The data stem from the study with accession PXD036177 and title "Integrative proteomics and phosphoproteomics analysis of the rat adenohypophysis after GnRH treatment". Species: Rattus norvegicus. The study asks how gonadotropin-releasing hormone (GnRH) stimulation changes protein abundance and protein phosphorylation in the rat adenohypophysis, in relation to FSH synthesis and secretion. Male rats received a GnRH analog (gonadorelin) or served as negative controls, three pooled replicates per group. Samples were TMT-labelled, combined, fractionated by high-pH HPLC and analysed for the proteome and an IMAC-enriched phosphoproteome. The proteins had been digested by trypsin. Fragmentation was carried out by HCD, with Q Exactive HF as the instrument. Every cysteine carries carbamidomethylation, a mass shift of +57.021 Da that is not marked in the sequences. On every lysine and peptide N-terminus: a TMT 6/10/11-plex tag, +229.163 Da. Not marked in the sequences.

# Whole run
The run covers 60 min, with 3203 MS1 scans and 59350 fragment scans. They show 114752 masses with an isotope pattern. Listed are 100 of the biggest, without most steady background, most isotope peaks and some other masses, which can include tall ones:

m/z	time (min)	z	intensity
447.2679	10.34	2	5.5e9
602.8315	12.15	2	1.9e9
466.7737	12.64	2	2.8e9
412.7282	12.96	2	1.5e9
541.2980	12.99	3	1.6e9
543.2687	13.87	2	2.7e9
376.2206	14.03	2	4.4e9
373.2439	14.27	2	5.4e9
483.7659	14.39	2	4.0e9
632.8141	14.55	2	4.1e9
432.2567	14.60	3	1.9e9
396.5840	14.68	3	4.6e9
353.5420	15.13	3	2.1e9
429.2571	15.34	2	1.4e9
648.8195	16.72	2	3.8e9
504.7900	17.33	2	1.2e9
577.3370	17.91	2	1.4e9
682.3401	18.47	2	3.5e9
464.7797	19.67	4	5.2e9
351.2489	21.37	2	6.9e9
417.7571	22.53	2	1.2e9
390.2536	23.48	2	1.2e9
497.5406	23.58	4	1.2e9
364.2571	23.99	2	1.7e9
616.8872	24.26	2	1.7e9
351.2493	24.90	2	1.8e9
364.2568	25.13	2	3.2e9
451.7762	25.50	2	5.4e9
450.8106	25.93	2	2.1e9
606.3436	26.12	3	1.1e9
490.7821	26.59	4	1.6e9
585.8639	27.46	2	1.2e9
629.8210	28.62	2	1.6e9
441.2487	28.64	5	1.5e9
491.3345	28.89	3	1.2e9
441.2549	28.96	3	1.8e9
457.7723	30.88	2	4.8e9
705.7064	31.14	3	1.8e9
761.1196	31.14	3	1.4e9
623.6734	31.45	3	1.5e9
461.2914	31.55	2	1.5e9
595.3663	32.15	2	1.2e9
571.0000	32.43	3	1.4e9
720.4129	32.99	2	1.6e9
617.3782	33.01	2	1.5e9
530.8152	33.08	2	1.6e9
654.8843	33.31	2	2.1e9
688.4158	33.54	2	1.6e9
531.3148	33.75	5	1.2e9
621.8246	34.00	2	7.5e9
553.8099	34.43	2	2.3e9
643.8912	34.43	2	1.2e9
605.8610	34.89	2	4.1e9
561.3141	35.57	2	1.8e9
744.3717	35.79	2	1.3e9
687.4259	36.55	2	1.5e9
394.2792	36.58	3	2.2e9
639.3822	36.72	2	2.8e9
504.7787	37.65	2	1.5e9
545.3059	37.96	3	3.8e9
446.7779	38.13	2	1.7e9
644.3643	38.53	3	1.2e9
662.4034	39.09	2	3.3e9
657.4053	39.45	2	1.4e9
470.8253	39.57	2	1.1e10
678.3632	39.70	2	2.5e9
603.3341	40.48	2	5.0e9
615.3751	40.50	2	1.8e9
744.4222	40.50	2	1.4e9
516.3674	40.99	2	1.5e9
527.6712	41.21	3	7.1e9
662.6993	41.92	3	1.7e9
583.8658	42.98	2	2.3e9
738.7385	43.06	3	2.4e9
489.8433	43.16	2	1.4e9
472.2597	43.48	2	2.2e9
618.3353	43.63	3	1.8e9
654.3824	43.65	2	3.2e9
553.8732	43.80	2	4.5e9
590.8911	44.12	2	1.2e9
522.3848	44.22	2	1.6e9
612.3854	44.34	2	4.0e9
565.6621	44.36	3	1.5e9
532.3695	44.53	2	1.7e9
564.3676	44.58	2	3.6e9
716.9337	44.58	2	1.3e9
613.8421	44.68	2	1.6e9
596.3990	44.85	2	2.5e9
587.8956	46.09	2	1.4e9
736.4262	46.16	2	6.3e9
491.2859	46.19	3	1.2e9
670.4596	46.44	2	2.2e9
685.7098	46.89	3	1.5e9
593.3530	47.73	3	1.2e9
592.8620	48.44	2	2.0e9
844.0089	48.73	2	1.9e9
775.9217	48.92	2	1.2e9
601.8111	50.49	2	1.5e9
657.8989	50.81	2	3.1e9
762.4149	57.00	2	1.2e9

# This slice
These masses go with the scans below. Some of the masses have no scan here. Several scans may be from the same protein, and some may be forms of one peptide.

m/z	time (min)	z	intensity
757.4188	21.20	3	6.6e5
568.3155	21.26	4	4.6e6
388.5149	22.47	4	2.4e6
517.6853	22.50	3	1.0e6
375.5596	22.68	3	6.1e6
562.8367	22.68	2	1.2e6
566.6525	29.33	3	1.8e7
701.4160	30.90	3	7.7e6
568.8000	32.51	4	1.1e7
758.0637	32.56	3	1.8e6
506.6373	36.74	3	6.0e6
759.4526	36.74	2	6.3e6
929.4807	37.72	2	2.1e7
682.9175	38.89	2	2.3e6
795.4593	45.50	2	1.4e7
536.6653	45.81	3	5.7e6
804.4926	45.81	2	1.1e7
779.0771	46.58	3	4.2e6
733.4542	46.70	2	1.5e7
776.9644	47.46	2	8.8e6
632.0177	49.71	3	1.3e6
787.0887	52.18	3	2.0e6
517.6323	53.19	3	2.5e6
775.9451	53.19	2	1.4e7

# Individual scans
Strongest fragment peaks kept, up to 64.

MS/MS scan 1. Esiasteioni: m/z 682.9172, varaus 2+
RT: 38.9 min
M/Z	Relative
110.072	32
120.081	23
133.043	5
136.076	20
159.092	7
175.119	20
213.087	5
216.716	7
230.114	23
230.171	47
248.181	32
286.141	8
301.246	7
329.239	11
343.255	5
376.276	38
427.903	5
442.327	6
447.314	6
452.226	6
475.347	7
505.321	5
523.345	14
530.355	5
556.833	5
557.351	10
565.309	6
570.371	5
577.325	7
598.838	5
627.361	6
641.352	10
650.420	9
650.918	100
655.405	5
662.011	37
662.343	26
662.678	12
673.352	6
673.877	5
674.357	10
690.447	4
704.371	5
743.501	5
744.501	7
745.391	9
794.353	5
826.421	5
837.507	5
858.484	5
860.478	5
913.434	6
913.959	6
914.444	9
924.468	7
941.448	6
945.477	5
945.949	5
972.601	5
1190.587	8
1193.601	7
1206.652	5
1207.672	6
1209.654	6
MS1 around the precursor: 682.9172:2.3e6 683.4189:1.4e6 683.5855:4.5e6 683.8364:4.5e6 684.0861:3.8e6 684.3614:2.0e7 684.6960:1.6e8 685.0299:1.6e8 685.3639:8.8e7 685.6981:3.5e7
Labelled peaks: 376.276 y1 +K | 447.314 y2 +A | 329.239 b1 +V | 442.327 b2 +L | 557.351 b3 +D | 530.355 y3-CH4SO | 577.325 y3-NH3 | 972.601 y7-CH4SO | 301.246 a1 | 650.918 precursor-CH4SO^2 | 230.171 cleaved tag
Peptide matches:
  VLDTIM(ox)AK, 90%

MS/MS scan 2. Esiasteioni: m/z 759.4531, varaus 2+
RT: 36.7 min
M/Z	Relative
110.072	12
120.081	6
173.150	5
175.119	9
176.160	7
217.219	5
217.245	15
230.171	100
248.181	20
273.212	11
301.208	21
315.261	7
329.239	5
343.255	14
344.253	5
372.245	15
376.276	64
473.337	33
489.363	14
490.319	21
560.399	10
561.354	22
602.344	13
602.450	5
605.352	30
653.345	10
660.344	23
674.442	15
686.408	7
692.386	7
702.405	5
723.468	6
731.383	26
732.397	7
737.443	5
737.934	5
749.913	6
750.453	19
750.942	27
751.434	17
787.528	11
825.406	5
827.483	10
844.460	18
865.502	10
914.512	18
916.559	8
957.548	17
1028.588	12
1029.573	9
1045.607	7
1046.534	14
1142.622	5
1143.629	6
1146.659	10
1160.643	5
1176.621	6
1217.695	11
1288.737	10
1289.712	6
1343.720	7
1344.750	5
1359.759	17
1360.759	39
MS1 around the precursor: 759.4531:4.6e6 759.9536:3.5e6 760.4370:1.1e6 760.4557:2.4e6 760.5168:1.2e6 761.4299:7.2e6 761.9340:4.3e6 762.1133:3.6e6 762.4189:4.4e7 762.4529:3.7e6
Labelled peaks: 376.276 y1 +K | 490.319 y2 +N | 561.354 y3 +A | 674.442 y4 +L | 787.528 y5 +L | 916.559 y6 +E | 1045.607 y7 +E | 1146.659 y8 +T | 1217.695 y9 +A | 301.208 b1 +A | 372.245 b2 +A | 602.344 b4 +TE | 731.383 b5 +E | 844.460 b6 +L | 957.548 b7 +L | 1028.588 b8 +A | 1142.622 b9 +N | 273.212 a1 | 344.253 a2 | 750.453 precursor-H2O^2 | 750.942 precursor-NH3^2 | 230.171 cleaved tag | 1143.629 b9 isotope
Peptide matches:
  AATEELLANK, 99%
Likely interfering peptide: LFDSPQEPK, 2+, precursor 759.93. Ions: 605.352 b3 | 692.386 b4 | 827.483 y5 | 914.512 y6 | 1046.534 b7

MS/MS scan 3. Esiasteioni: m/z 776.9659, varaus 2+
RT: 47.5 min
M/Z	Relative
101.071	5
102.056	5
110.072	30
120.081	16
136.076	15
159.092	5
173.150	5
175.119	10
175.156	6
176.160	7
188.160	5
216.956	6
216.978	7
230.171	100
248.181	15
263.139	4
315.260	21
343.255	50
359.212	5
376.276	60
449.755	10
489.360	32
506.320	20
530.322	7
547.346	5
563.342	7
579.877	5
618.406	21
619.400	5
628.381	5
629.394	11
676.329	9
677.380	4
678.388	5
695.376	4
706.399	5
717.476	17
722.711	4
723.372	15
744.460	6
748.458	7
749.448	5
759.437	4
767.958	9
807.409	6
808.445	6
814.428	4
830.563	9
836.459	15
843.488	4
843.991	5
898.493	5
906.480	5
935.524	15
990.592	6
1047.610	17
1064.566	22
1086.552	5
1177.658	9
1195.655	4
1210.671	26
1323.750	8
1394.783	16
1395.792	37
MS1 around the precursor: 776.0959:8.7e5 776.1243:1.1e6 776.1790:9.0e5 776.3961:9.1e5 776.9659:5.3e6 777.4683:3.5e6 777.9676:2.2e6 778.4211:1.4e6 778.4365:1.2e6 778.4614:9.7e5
Labelled peaks: 376.276 y1 +K | 489.360 y2 +L | 618.406 y3 +E | 717.476 y4 +V | 830.563 y5 +I | 990.592 y6 +C | 1047.610 y7 +G | 1210.671 y8 +Y | 343.255 b1 +L | 506.320 b2 +Y | 563.342 b3 +G | 723.372 b4 +C | 836.459 b5 +I | 935.524 b6 +V | 1064.566 b7 +E | 1177.658 b8 +L | 315.260 a1 | 695.376 a4 | 767.958 precursor-H2O^2 | 102.056 E immonium | 136.076 Y immonium | 230.171 cleaved tag
Peptide matches:
  LYGCIVELK, 99%

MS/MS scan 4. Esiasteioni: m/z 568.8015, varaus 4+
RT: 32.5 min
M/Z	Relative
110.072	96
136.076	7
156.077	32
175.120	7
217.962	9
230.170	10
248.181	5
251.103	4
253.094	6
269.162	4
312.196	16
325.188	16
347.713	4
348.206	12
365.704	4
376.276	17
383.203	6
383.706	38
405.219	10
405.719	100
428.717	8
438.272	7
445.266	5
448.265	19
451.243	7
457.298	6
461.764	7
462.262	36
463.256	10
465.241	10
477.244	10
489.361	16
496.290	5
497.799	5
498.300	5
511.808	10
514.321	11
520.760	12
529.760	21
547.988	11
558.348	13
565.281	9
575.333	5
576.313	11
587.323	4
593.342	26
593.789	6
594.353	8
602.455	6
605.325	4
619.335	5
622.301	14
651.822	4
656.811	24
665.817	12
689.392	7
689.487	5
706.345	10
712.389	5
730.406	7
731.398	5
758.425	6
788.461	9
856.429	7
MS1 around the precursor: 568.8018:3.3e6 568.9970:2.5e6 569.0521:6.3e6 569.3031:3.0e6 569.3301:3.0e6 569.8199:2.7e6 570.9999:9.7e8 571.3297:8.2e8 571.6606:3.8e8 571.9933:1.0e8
Labelled peaks: 156.077 y1 +H | 269.162 y2 +L | 383.203 y3 +N | 496.290 y4 +L | 593.342 y5 +P | 730.406 y6 +H | 365.704 y6^2 | 457.298 b2 +VQ | 514.321 b3 +G | 383.706 b5^2 +HD | 465.241 b6^2 +Y | 529.760 b7^2 +E | 565.281 b8^2 +A | 593.789 b9^2 +G | 622.301 b10^2 +G | 665.817 b11^2 +S | 576.313 y5-NH3 | 520.760 b7-H2O^2 | 656.811 b11-H2O^2 | 706.345 b12-H2O^2 | 253.094 int(HD) | 325.188 int(PLN) | 348.206 int(IHP) | 438.272 int(PLNL) | 110.072 H immonium | 136.076 Y immonium | 230.170 cleaved tag
Peptide matches:
  VQGHDYEAGGSVIHPLNLH, 99%

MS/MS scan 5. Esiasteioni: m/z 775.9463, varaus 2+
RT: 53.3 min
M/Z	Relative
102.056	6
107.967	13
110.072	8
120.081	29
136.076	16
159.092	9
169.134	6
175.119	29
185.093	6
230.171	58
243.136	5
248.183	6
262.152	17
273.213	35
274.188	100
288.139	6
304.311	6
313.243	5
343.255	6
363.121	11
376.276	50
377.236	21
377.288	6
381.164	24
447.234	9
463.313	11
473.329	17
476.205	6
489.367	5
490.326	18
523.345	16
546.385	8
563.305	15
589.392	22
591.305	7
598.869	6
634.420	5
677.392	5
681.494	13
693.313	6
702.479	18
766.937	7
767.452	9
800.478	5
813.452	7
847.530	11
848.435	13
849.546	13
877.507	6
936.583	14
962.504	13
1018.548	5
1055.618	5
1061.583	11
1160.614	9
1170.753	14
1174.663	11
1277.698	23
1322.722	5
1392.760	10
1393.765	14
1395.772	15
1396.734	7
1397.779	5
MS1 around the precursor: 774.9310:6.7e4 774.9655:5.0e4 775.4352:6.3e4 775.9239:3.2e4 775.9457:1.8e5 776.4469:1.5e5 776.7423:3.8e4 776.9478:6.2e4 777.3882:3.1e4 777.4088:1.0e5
Labelled peaks: 175.119 y1 +R | 274.188 y2 +V | 962.504 y8 | 1061.583 y9 +V | 1174.663 y10 +L | 377.236 b1 +F | 490.326 b2 +L | 589.392 b3 +V | 702.479 b4 +L | 849.546 b5 +F | 936.583 b6 +S | 1277.698 b9 +PED | 766.937 precursor-H2O^2 | 102.056 E immonium | 120.081 F immonium | 230.171 cleaved tag
Peptide matches:
  FLVLFSPEDVR, 99%

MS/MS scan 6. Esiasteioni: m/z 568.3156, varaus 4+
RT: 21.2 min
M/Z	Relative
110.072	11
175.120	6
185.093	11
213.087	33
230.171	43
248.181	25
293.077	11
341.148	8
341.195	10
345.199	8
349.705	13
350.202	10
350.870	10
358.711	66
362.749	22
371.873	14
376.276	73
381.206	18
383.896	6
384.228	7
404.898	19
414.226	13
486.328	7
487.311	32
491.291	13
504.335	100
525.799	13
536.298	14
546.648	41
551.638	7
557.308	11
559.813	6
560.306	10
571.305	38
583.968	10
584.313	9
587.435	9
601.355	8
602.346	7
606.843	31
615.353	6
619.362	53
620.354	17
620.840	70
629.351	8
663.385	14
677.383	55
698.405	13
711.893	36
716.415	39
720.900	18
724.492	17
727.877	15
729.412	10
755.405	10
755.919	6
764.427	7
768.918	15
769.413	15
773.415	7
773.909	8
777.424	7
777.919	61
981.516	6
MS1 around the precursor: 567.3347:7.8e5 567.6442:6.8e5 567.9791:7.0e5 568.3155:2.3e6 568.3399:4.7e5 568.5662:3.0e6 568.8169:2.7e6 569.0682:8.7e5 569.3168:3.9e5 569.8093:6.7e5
Labelled peaks: 376.276 y1 +K | 504.335 y2 +Q | 619.362 y3 +D | 716.415 y4 +P | 358.711 y4^2 | 587.435 b1 +K | 724.492 b2 +H | 362.749 b2^2 | 491.291 b4^2 +PC | 571.305 b5^2 +C | 381.206 b5^3 | 620.840 b6^2 +V | 414.226 b6^3 | 677.383 b7^2 +L | 720.900 b8^2 +S | 777.919 b9^2 +N | 486.328 y2-H2O | 487.311 y2-NH3 | 601.355 y3-H2O | 698.405 y4-H2O | 349.705 y4-H2O^2 | 350.202 y4-NH3^2 | 711.893 b8-H2O^2 | 768.918 b9-H2O^2 | 769.413 b9-NH3^2 | 185.093 int(PD-CO) | 213.087 int(PD) | 341.148 int(PDQ) | 110.072 H immonium | 230.171 cleaved tag
Peptide matches:
  KHPCCVLSNPDQK, 99%

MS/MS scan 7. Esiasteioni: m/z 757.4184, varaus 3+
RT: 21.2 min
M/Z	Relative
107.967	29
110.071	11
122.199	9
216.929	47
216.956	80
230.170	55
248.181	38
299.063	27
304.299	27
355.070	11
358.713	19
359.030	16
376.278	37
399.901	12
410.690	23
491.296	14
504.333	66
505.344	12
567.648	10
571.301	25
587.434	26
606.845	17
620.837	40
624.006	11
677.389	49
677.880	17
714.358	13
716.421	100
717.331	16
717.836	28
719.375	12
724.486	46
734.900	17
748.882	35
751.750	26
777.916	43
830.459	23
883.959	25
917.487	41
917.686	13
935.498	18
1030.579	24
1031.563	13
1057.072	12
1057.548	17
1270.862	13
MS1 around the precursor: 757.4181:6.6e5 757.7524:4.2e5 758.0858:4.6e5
The same neutral mass as scan 6, in a different charge state and at about the same time. Recurring here: that scan's b5^2, b6^2, b7^2, b9^2, y1, y2, y4 and y4^2.
Labelled peaks: 376.278 y1 +K | 504.333 y2 +Q | 716.421 y4 +PD | 358.713 y4^2 | 830.459 y5 +N | 917.487 y6 +S | 1030.579 y7 +L | 587.434 b1 +K | 724.486 b2 +H | 491.296 b4^2 +PC | 571.301 b5^2 +C | 620.837 b6^2 +V | 677.389 b7^2 +L | 777.916 b9^2 +SN | 883.959 b11^2 +PD | 751.750 precursor-NH3^3 | 110.071 H immonium | 230.170 cleaved tag
Peptide matches:
  KHPCCVLSNPDQK, 99%

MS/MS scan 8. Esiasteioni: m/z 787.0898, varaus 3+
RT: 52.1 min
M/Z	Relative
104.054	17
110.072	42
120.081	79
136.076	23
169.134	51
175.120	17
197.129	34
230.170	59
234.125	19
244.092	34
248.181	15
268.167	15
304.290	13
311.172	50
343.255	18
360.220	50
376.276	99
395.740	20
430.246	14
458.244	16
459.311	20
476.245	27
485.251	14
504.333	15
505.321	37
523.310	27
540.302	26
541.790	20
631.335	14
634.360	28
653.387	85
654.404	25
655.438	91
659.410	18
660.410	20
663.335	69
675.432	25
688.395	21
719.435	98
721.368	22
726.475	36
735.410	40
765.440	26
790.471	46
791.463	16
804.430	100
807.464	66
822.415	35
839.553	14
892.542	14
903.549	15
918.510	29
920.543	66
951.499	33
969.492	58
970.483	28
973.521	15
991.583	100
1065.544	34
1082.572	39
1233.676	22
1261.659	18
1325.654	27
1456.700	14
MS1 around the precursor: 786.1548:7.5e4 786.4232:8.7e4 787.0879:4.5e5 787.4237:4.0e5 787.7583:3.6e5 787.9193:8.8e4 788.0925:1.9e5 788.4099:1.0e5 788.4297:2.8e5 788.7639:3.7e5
Labelled peaks: 376.276 y1 +K | 523.310 y2 +M(ox) | 719.435 y4 +PV | 360.220 y4^2 | 790.471 y5 +A | 395.740 y5^2 | 903.549 y6 +I | 721.368 b5 | 822.415 b6 +T | 969.492 b7 +F | 1082.572 b8 +L | 1325.654 b10 +NE | 1456.700 b11 +M | 459.311 y2-CH4SO | 655.438 y4-CH4SO | 726.475 y5-CH4SO | 839.553 y6-CH4SO | 268.167 int(APV) | 104.054 M immonium | 120.081 F immonium | 230.170 cleaved tag
Peptide matches:
  AGFSETFLNEMIAPVM(ox)K, 99%

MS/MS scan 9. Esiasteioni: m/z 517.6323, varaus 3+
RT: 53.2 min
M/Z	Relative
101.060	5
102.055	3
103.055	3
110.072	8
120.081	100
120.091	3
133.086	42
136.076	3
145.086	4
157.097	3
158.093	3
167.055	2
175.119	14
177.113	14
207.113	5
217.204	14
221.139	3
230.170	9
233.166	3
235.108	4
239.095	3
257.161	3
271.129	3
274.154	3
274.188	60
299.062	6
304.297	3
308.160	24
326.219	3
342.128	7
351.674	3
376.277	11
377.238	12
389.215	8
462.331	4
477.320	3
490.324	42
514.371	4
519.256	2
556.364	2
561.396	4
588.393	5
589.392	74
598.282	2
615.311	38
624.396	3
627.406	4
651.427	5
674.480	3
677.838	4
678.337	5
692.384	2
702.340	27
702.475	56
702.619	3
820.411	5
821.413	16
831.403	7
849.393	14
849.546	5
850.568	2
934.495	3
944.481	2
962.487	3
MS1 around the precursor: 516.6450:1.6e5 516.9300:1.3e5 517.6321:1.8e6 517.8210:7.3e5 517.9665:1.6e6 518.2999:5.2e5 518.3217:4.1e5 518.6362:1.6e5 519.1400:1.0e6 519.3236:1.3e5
The same neutral mass as scan 5, in a different charge state and at about the same time. Shared peaks include scan 5's b1, b2, b3, b4, b5, y1, y2 and y8.
Labelled peaks: 175.119 y1 +R | 274.188 y2 +V | 389.215 y3 +D | 615.311 y5 +PE | 308.160 y5^2 | 702.340 y6 +S | 351.674 y6^2 | 962.487 y8 +LF | 377.238 b1 +F | 490.324 b2 +L | 589.392 b3 +V | 702.475 b4 +L | 849.546 b5 +F | 158.093 y1-NH3 | 257.161 y2-NH3 | 598.282 y5-NH3 | 831.403 y7-H2O | 944.481 y8-H2O | 462.331 a2 | 561.396 a3 | 674.480 a4 | 207.113 int(FS-CO) | 235.108 int(FS) | 342.128 int(PED) | 102.055 E immonium | 120.081 F immonium | 230.170 cleaved tag
Peptide matches:
  FLVLFSPEDVR, 99%

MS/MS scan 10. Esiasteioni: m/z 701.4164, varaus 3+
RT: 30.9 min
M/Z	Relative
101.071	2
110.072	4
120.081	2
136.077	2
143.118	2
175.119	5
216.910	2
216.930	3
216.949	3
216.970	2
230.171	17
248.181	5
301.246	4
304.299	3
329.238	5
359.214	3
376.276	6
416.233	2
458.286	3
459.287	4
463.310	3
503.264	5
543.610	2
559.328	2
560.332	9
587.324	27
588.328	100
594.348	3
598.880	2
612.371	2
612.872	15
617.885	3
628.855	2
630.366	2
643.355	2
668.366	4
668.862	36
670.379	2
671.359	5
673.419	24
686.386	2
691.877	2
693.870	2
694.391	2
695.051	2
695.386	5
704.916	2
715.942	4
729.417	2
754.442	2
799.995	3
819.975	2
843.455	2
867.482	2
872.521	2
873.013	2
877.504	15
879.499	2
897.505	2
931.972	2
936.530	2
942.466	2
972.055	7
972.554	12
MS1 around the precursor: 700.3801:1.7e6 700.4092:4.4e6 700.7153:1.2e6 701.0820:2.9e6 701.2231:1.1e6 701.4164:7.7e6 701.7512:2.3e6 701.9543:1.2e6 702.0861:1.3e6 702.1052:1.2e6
Labelled peaks: 376.276 y1 +K | 463.310 y2 +S | 594.348 y3 +M | 877.504 y6 +PSV | 617.885 y7^2 +K | 715.942 y9^2 +PV | 799.995 y11^2 +PA | 359.214 b1 +E | 416.233 b2 +G | 503.264 b3 +S | 671.359 b5 +PA | 867.482 b7 +PV | 612.872 b8^2 +K | 704.916 b10^2 +PS | 754.442 b11^2 +V | 819.975 b12^2 +M | 230.171 cleaved tag
Peptide matches:
  EGSPAPVKPSVMSK picked at isotope +1, 99%

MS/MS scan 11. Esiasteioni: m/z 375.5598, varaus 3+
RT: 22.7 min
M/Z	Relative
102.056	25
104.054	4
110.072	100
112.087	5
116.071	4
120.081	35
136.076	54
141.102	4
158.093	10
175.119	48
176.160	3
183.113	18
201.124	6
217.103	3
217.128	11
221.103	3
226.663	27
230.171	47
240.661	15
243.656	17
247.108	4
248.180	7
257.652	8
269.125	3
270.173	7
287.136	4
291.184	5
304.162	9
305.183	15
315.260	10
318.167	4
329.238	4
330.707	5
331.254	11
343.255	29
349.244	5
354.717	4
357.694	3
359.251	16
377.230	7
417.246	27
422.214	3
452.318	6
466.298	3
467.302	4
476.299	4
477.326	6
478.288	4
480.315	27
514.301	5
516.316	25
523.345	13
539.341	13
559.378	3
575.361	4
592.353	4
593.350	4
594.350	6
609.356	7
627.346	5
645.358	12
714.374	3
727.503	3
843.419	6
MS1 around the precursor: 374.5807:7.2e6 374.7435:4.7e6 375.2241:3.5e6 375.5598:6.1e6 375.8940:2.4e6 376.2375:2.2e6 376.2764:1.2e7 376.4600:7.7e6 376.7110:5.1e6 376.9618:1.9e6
Labelled peaks: 175.119 y1 +R | 304.162 y2 +E | 417.246 y3 +L | 516.316 y4 +V | 645.358 y5 +E | 343.255 b1 +L | 480.315 b2 +H | 240.661 b2^2 | 609.356 b3 +E | 305.183 b3^2 | 354.717 b4^2 +V | 158.093 y1-NH3 | 287.136 y2-NH3 | 627.346 y5-H2O | 315.260 a1 | 452.318 a2 | 102.056 E immonium | 110.072 H immonium | 112.087 R-NH3 immonium | 230.171 cleaved tag
Peptide matches:
  LHEVLER, 99%

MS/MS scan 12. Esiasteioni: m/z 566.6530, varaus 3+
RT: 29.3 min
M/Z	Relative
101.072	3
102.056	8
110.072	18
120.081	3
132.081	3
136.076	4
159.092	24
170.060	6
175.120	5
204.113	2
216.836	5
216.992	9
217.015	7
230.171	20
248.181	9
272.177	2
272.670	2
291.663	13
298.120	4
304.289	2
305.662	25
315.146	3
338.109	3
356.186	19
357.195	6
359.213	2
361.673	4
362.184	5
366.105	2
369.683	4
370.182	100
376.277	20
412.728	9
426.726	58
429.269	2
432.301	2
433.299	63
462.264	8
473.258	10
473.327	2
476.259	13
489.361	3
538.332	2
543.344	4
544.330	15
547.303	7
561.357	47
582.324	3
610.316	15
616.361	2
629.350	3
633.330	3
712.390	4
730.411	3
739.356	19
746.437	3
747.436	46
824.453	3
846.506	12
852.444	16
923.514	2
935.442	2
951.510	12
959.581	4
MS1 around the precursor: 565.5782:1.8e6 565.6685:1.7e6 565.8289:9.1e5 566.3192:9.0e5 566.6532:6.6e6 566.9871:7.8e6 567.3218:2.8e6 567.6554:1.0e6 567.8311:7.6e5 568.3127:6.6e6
Labelled peaks: 376.277 y1 +K | 433.299 y2 +G | 561.357 y3 +Q | 747.436 y4 +W | 846.506 y5 +V | 359.213 b1 +E | 473.258 b2 +N | 610.316 b3 +H | 305.662 b3^2 | 739.356 b4 +E | 370.182 b4^2 | 852.444 b5 +L | 426.726 b5^2 | 951.510 b6 +V | 476.259 b6^2 | 633.330 b8^2 +WQ | 543.344 y3-H2O | 544.330 y3-NH3 | 272.670 y3-NH3^2 | 730.411 y4-NH3 | 361.673 b4-NH3^2 | 582.324 a3 | 824.453 a5 | 923.514 a6 | 315.146 int(WQ) | 101.072 Q immonium | 102.056 E immonium | 110.072 H immonium | 159.092 W immonium | 230.171 cleaved tag
Peptide matches:
  ENHELVWQGK, 99%

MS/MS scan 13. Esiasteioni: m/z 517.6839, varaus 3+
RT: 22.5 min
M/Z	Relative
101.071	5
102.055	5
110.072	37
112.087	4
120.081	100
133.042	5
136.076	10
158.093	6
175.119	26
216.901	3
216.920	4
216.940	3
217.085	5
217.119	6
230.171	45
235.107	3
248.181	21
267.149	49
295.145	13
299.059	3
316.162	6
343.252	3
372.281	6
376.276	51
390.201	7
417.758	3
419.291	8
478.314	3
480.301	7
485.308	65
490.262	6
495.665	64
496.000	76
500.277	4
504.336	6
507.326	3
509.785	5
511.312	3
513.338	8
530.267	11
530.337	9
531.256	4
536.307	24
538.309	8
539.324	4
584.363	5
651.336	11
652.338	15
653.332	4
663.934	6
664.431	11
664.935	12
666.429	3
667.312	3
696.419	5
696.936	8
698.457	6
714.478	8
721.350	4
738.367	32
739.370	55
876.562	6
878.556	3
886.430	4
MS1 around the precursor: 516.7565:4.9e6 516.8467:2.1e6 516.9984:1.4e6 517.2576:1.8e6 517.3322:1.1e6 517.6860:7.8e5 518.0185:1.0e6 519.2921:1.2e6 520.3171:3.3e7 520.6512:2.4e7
Labelled peaks: 376.276 y1 +K | 504.336 y2 +Q | 714.478 y4 +PL | 419.291 b3^2 +KIH | 417.758 y5-NH3^2 | 101.071 Q immonium | 110.072 H immonium | 230.171 cleaved tag
Peptide matches:
  KIHPLQK, 80%

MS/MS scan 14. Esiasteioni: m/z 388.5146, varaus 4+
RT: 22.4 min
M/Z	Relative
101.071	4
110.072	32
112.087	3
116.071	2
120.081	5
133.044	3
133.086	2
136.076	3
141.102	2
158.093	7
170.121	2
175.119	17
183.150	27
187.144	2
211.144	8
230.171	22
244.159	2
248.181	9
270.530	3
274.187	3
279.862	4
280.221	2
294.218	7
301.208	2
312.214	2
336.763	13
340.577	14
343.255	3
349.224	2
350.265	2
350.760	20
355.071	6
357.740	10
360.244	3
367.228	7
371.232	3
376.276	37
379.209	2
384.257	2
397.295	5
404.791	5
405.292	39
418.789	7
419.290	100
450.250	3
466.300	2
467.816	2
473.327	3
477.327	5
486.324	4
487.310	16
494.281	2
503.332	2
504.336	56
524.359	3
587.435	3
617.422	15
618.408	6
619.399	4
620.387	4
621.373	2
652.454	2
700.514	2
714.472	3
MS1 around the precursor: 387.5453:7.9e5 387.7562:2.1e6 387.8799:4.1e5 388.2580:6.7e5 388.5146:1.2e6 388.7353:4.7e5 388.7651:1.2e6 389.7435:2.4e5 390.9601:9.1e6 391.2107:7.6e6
Labelled peaks: 376.276 y1 +K | 504.336 y2 +Q | 617.422 y3 +L | 714.472 y4 +P | 357.740 y4^2 | 587.435 b1 +K | 294.218 b1^2 | 700.514 b2 +I | 350.760 b2^2 | 419.290 b3^2 +H | 279.862 b3^3 | 467.816 b4^2 +P | 312.214 b4^3 | 524.359 b5^2 +L | 486.324 y2-H2O | 487.310 y2-NH3 | 244.159 y2-NH3^2 | 349.224 y4-NH3^2 | 384.257 precursor-NH3^4 | 183.150 int(PL-CO) | 211.144 int(PL) | 101.071 Q immonium | 110.072 H immonium | 230.171 cleaved tag
Peptide matches:
  KIHPLQK, 99%

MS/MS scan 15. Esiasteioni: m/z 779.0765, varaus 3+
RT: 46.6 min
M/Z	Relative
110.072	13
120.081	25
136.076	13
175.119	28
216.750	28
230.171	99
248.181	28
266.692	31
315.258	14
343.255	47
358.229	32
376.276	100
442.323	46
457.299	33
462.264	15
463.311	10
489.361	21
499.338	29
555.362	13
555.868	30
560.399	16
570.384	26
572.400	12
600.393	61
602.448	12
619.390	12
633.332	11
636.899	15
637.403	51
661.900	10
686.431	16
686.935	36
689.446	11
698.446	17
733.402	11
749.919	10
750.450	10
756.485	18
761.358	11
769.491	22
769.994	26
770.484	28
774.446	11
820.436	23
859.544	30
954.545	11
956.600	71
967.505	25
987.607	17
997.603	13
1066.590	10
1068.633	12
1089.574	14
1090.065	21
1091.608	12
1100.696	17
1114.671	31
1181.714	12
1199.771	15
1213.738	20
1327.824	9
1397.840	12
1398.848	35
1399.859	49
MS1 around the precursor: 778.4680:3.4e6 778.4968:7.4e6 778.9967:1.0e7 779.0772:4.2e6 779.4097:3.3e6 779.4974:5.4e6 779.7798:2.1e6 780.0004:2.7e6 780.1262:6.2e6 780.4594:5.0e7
Labelled peaks: 175.119 y1 +R | 266.692 y2^2 +K | 462.264 y5^2 +EFD | 110.072 H immonium | 120.081 F immonium | 230.171 cleaved tag
Peptide matches:
  DHENIQAFLDEFDKR, 60%
Likely interfering peptide: LVGTPGAELLK, 2+, precursor 778.50. Ions: 376.276 y1 | 442.323 b2 | 489.361 y2 | 600.393 b4 | 602.448 y3 | 859.544 y6 | 954.545 b8 | 956.600 y7 | 1114.671 y9 | 1213.738 y10

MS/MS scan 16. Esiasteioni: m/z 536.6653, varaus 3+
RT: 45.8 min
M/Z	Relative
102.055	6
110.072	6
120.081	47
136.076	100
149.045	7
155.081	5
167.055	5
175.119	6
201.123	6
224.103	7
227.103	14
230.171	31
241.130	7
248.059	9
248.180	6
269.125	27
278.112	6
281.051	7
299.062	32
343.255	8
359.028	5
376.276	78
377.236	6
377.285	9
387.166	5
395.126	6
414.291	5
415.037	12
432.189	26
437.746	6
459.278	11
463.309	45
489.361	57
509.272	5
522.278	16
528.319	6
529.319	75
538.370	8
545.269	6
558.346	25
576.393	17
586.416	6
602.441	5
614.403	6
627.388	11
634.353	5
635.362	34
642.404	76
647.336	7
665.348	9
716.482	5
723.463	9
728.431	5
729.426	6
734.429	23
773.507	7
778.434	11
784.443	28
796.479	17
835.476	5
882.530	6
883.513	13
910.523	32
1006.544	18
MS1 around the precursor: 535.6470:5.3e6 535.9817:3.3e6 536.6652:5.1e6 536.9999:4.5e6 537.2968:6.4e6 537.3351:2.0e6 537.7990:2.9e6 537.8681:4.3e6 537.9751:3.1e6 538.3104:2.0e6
Labelled peaks: 376.276 y1 +K | 489.361 y2 +L | 602.441 y3 +L | 716.482 y5 +GG | 773.507 y6 +G | 522.278 b2 +EY | 635.362 b3 +I | 734.429 b4 +V | 835.476 b5 +T | 1006.544 b8 +GGG | 102.055 E immonium | 136.076 Y immonium | 230.171 cleaved tag
Peptide matches:
  EYIVTGGGLLK, 99%
Likely interfering peptide: YNASLVTPEILR, 3+, precursor 535.65. Ions: 175.119 y1 | 627.388 y5 | 665.348 b4 | 728.431 y6 | 778.434 b5

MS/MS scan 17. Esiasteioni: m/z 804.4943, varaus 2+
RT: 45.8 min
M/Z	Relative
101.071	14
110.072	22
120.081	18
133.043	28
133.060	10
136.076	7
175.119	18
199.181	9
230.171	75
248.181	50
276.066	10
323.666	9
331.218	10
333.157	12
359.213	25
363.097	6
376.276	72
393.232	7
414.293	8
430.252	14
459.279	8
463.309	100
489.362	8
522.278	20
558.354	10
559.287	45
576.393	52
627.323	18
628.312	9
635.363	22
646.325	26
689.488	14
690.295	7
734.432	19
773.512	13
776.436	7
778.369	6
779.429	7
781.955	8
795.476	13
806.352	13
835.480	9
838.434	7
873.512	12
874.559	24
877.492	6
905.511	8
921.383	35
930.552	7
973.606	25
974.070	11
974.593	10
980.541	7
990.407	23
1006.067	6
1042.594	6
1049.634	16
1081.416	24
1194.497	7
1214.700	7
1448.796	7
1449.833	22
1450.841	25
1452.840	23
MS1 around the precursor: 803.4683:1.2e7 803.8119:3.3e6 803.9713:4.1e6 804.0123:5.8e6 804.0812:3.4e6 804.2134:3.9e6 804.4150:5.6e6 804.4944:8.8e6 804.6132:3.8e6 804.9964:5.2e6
The same neutral mass as scan 16, at another charge and at about the same time. Shared peaks include scan 16's b2, b3, b4, b5, y1, y2 and y6.
Labelled peaks: 376.276 y1 +K | 489.362 y2 +L | 773.512 y6 | 874.559 y7 +T | 359.213 b1 +E | 522.278 b2 +Y | 635.363 b3 +I | 734.432 b4 +V | 835.480 b5 +T | 1214.700 b10-H2O | 331.218 a1 | 136.076 Y immonium | 230.171 cleaved tag
Peptide matches:
  EYIVTGGGLLK, 99%

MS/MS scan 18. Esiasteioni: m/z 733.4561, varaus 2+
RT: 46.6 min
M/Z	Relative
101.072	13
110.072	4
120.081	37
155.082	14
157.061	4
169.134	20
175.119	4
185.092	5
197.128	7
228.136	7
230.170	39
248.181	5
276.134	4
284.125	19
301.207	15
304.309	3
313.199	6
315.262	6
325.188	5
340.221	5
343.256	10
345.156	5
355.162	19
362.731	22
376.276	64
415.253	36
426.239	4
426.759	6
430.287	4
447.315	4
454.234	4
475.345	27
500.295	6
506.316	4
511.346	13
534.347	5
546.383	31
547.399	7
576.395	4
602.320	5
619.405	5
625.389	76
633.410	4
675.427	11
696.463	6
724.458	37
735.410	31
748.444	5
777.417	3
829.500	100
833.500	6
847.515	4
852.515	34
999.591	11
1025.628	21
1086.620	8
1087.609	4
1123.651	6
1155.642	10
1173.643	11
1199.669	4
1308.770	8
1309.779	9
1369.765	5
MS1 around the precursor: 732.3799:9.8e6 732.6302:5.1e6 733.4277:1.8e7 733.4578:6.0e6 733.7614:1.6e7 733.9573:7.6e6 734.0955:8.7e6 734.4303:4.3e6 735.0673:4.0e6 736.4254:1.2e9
Labelled peaks: 376.276 y1 +K | 447.315 y2 +A | 534.347 y3 +S | 633.410 y4 +V | 748.444 y5 +D | 847.515 y6 +V | 1123.651 y8 +YL | 343.256 b1 +I | 506.316 b2 +Y | 619.405 b3 +L | 833.500 b5 +VD | 430.287 y2-NH3 | 829.500 y6-H2O | 415.253 y6-H2O^2 | 315.262 a1 | 724.458 precursor-H2O^2 | 230.170 cleaved tag
Peptide matches:
  IYLVDVSAK, 99%
Likely interfering peptide: APLNVQFSSPVPGEAVK, 3+, precursor 733.43. Ions: 475.345 y2 | 511.346 b3 | 546.383 y3 | 625.389 b4 | 675.427 y4 | 852.515 b6 | 999.591 b7 | 1025.628 y8 | 1086.620 b8 | 1369.765 b11

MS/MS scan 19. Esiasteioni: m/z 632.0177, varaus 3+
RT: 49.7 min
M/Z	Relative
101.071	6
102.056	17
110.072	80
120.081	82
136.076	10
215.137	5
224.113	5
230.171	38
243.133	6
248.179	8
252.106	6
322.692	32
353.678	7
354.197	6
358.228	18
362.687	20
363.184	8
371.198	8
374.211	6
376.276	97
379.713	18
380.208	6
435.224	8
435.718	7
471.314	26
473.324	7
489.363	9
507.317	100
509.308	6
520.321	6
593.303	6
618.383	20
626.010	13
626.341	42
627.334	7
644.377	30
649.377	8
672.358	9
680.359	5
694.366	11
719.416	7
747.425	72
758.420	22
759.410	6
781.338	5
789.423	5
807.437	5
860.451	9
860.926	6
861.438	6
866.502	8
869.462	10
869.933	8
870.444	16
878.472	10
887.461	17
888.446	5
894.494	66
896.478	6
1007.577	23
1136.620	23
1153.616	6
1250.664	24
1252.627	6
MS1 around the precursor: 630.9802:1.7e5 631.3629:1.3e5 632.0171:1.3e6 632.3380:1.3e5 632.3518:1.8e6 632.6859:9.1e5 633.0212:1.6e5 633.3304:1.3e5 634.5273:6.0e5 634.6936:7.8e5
Labelled peaks: 376.276 y1 +K | 507.317 y2 +M | 644.377 y3 +H | 322.692 y3^2 | 758.420 y4 +N | 379.713 y4^2 | 887.461 y5 +E | 358.228 b1 +Q | 471.314 b2 +L | 618.383 b3 +F | 747.425 b4 +E | 894.494 b5 +F | 1007.577 b6 +L | 1136.620 b7 +E | 1250.664 b8 +N | 694.366 b9^2 +H | 371.198 y4-NH3^2 | 435.718 y5-NH3^2 | 866.502 a5 | 626.010 precursor-H2O^3 | 626.341 precursor-NH3^3 | 243.133 int(LE) | 101.071 Q immonium | 102.056 E immonium | 110.072 H immonium | 120.081 F immonium | 230.171 cleaved tag
Peptide matches:
  QLFEFLENHMK, 99%

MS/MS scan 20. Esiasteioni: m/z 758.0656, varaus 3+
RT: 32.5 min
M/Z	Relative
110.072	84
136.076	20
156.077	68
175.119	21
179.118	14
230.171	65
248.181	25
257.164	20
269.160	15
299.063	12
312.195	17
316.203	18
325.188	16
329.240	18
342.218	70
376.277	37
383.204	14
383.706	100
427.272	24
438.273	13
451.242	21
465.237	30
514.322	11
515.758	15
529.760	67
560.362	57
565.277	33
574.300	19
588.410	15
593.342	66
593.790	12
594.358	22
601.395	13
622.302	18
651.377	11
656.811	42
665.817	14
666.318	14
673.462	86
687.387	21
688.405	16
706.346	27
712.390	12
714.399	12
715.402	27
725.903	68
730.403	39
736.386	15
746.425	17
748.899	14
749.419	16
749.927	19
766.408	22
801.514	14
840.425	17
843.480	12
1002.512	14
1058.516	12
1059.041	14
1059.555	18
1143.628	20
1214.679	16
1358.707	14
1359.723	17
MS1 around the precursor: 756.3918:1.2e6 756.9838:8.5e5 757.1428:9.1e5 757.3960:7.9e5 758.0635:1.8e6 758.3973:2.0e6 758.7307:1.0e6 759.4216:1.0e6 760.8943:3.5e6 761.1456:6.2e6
Same neutral mass as scan 4, in a different charge state and at about the same time. Recurring here: that scan's b9^2, b10^2, b11^2, y1, y2, y3, y5 and y6.
Labelled peaks: 156.077 y1 +H | 269.160 y2 +L | 383.204 y3 +N | 593.342 y5 +PL | 730.403 y6 +H | 843.480 y7 +I | 1143.628 y11 | 1214.679 y12 +A | 329.240 b1 +V | 514.322 b3 +QG | 651.377 b4 +H | 766.408 b5 +D | 383.706 b5^2 | 465.237 b6^2 +Y | 1058.516 b7 +E | 529.760 b7^2 | 565.277 b8^2 +A | 593.790 b9^2 +G | 622.302 b10^2 +G | 665.817 b11^2 +S | 840.425 b14^2 +VIH | 1002.512 b17^2 +PLN | 1059.041 b18^2 +L | 656.811 b11-H2O^2 | 706.346 b12-H2O^2 | 325.188 int(PLN) | 438.273 int(PLNL) | 110.072 H immonium | 136.076 Y immonium | 230.171 cleaved tag | 666.318 b11^2 isotope
Peptide matches:
  VQGHDYEAGGSVIHPLNLH, 99%

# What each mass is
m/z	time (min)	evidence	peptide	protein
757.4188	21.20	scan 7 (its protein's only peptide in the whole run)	KHPCCVLSNPDQK	Nfib (rests on one peptide)
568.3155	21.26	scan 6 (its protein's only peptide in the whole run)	KHPCCVLSNPDQK	Nfib (rests on one peptide)
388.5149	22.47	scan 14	KIHPLQK	Parp14
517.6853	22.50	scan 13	KIHPLQK (uncertain)	Parp14, if the peptide is right
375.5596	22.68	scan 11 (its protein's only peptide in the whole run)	LHEVLER	Stap1 (rests on one peptide)
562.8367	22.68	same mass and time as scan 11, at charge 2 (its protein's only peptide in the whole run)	LHEVLER	Stap1 (rests on one peptide)
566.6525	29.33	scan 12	ENHELVWQGK	Parp14
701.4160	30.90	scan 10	EGSPAPVKPSVMSK picked at isotope +1	Parp14
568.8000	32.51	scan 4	VQGHDYEAGGSVIHPLNLH	Pcyox1
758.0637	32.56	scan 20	VQGHDYEAGGSVIHPLNLH	Pcyox1
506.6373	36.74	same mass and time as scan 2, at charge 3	AATEELLANK	Tmf1
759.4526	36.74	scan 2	AATEELLANK	Tmf1
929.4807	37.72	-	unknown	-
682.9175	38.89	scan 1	VLDTIM(ox)AK	Parp14
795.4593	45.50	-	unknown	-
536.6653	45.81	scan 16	EYIVTGGGLLK	Parp14
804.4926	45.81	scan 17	EYIVTGGGLLK	Parp14
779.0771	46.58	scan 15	DHENIQAFLDEFDKR (uncertain)	Parp14, if the peptide is right
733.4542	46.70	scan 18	IYLVDVSAK	Parp14
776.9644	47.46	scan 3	LYGCIVELK	Parp14
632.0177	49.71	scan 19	QLFEFLENHMK	Parp14
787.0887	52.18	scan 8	AGFSETFLNEMIAPVM(ox)K	Pcyox1
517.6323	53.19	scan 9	FLVLFSPEDVR	Parp14
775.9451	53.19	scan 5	FLVLFSPEDVR	Parp14

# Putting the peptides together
- Scans 1, 3, 5, 9, 10, 12, 14, 16, 17, 18 and 19: 9 peptides of Poly [ADP-ribose] polymerase (Parp14, F1LZ05). These scans cover residues 54-64, 71-80, 275-282, 610-616, 653-663, 760-768, 948-956, 1270-1280 and 1373-1386 of its 1787 residues. Scans 13 and 15 may belong here too.
- Scans 4, 8 and 20: 2 peptides of Prenylcysteine oxidase 1 (Pcyox1, Q99ML5). These scans cover residues 80-98 and 206-222 of its 504 residues.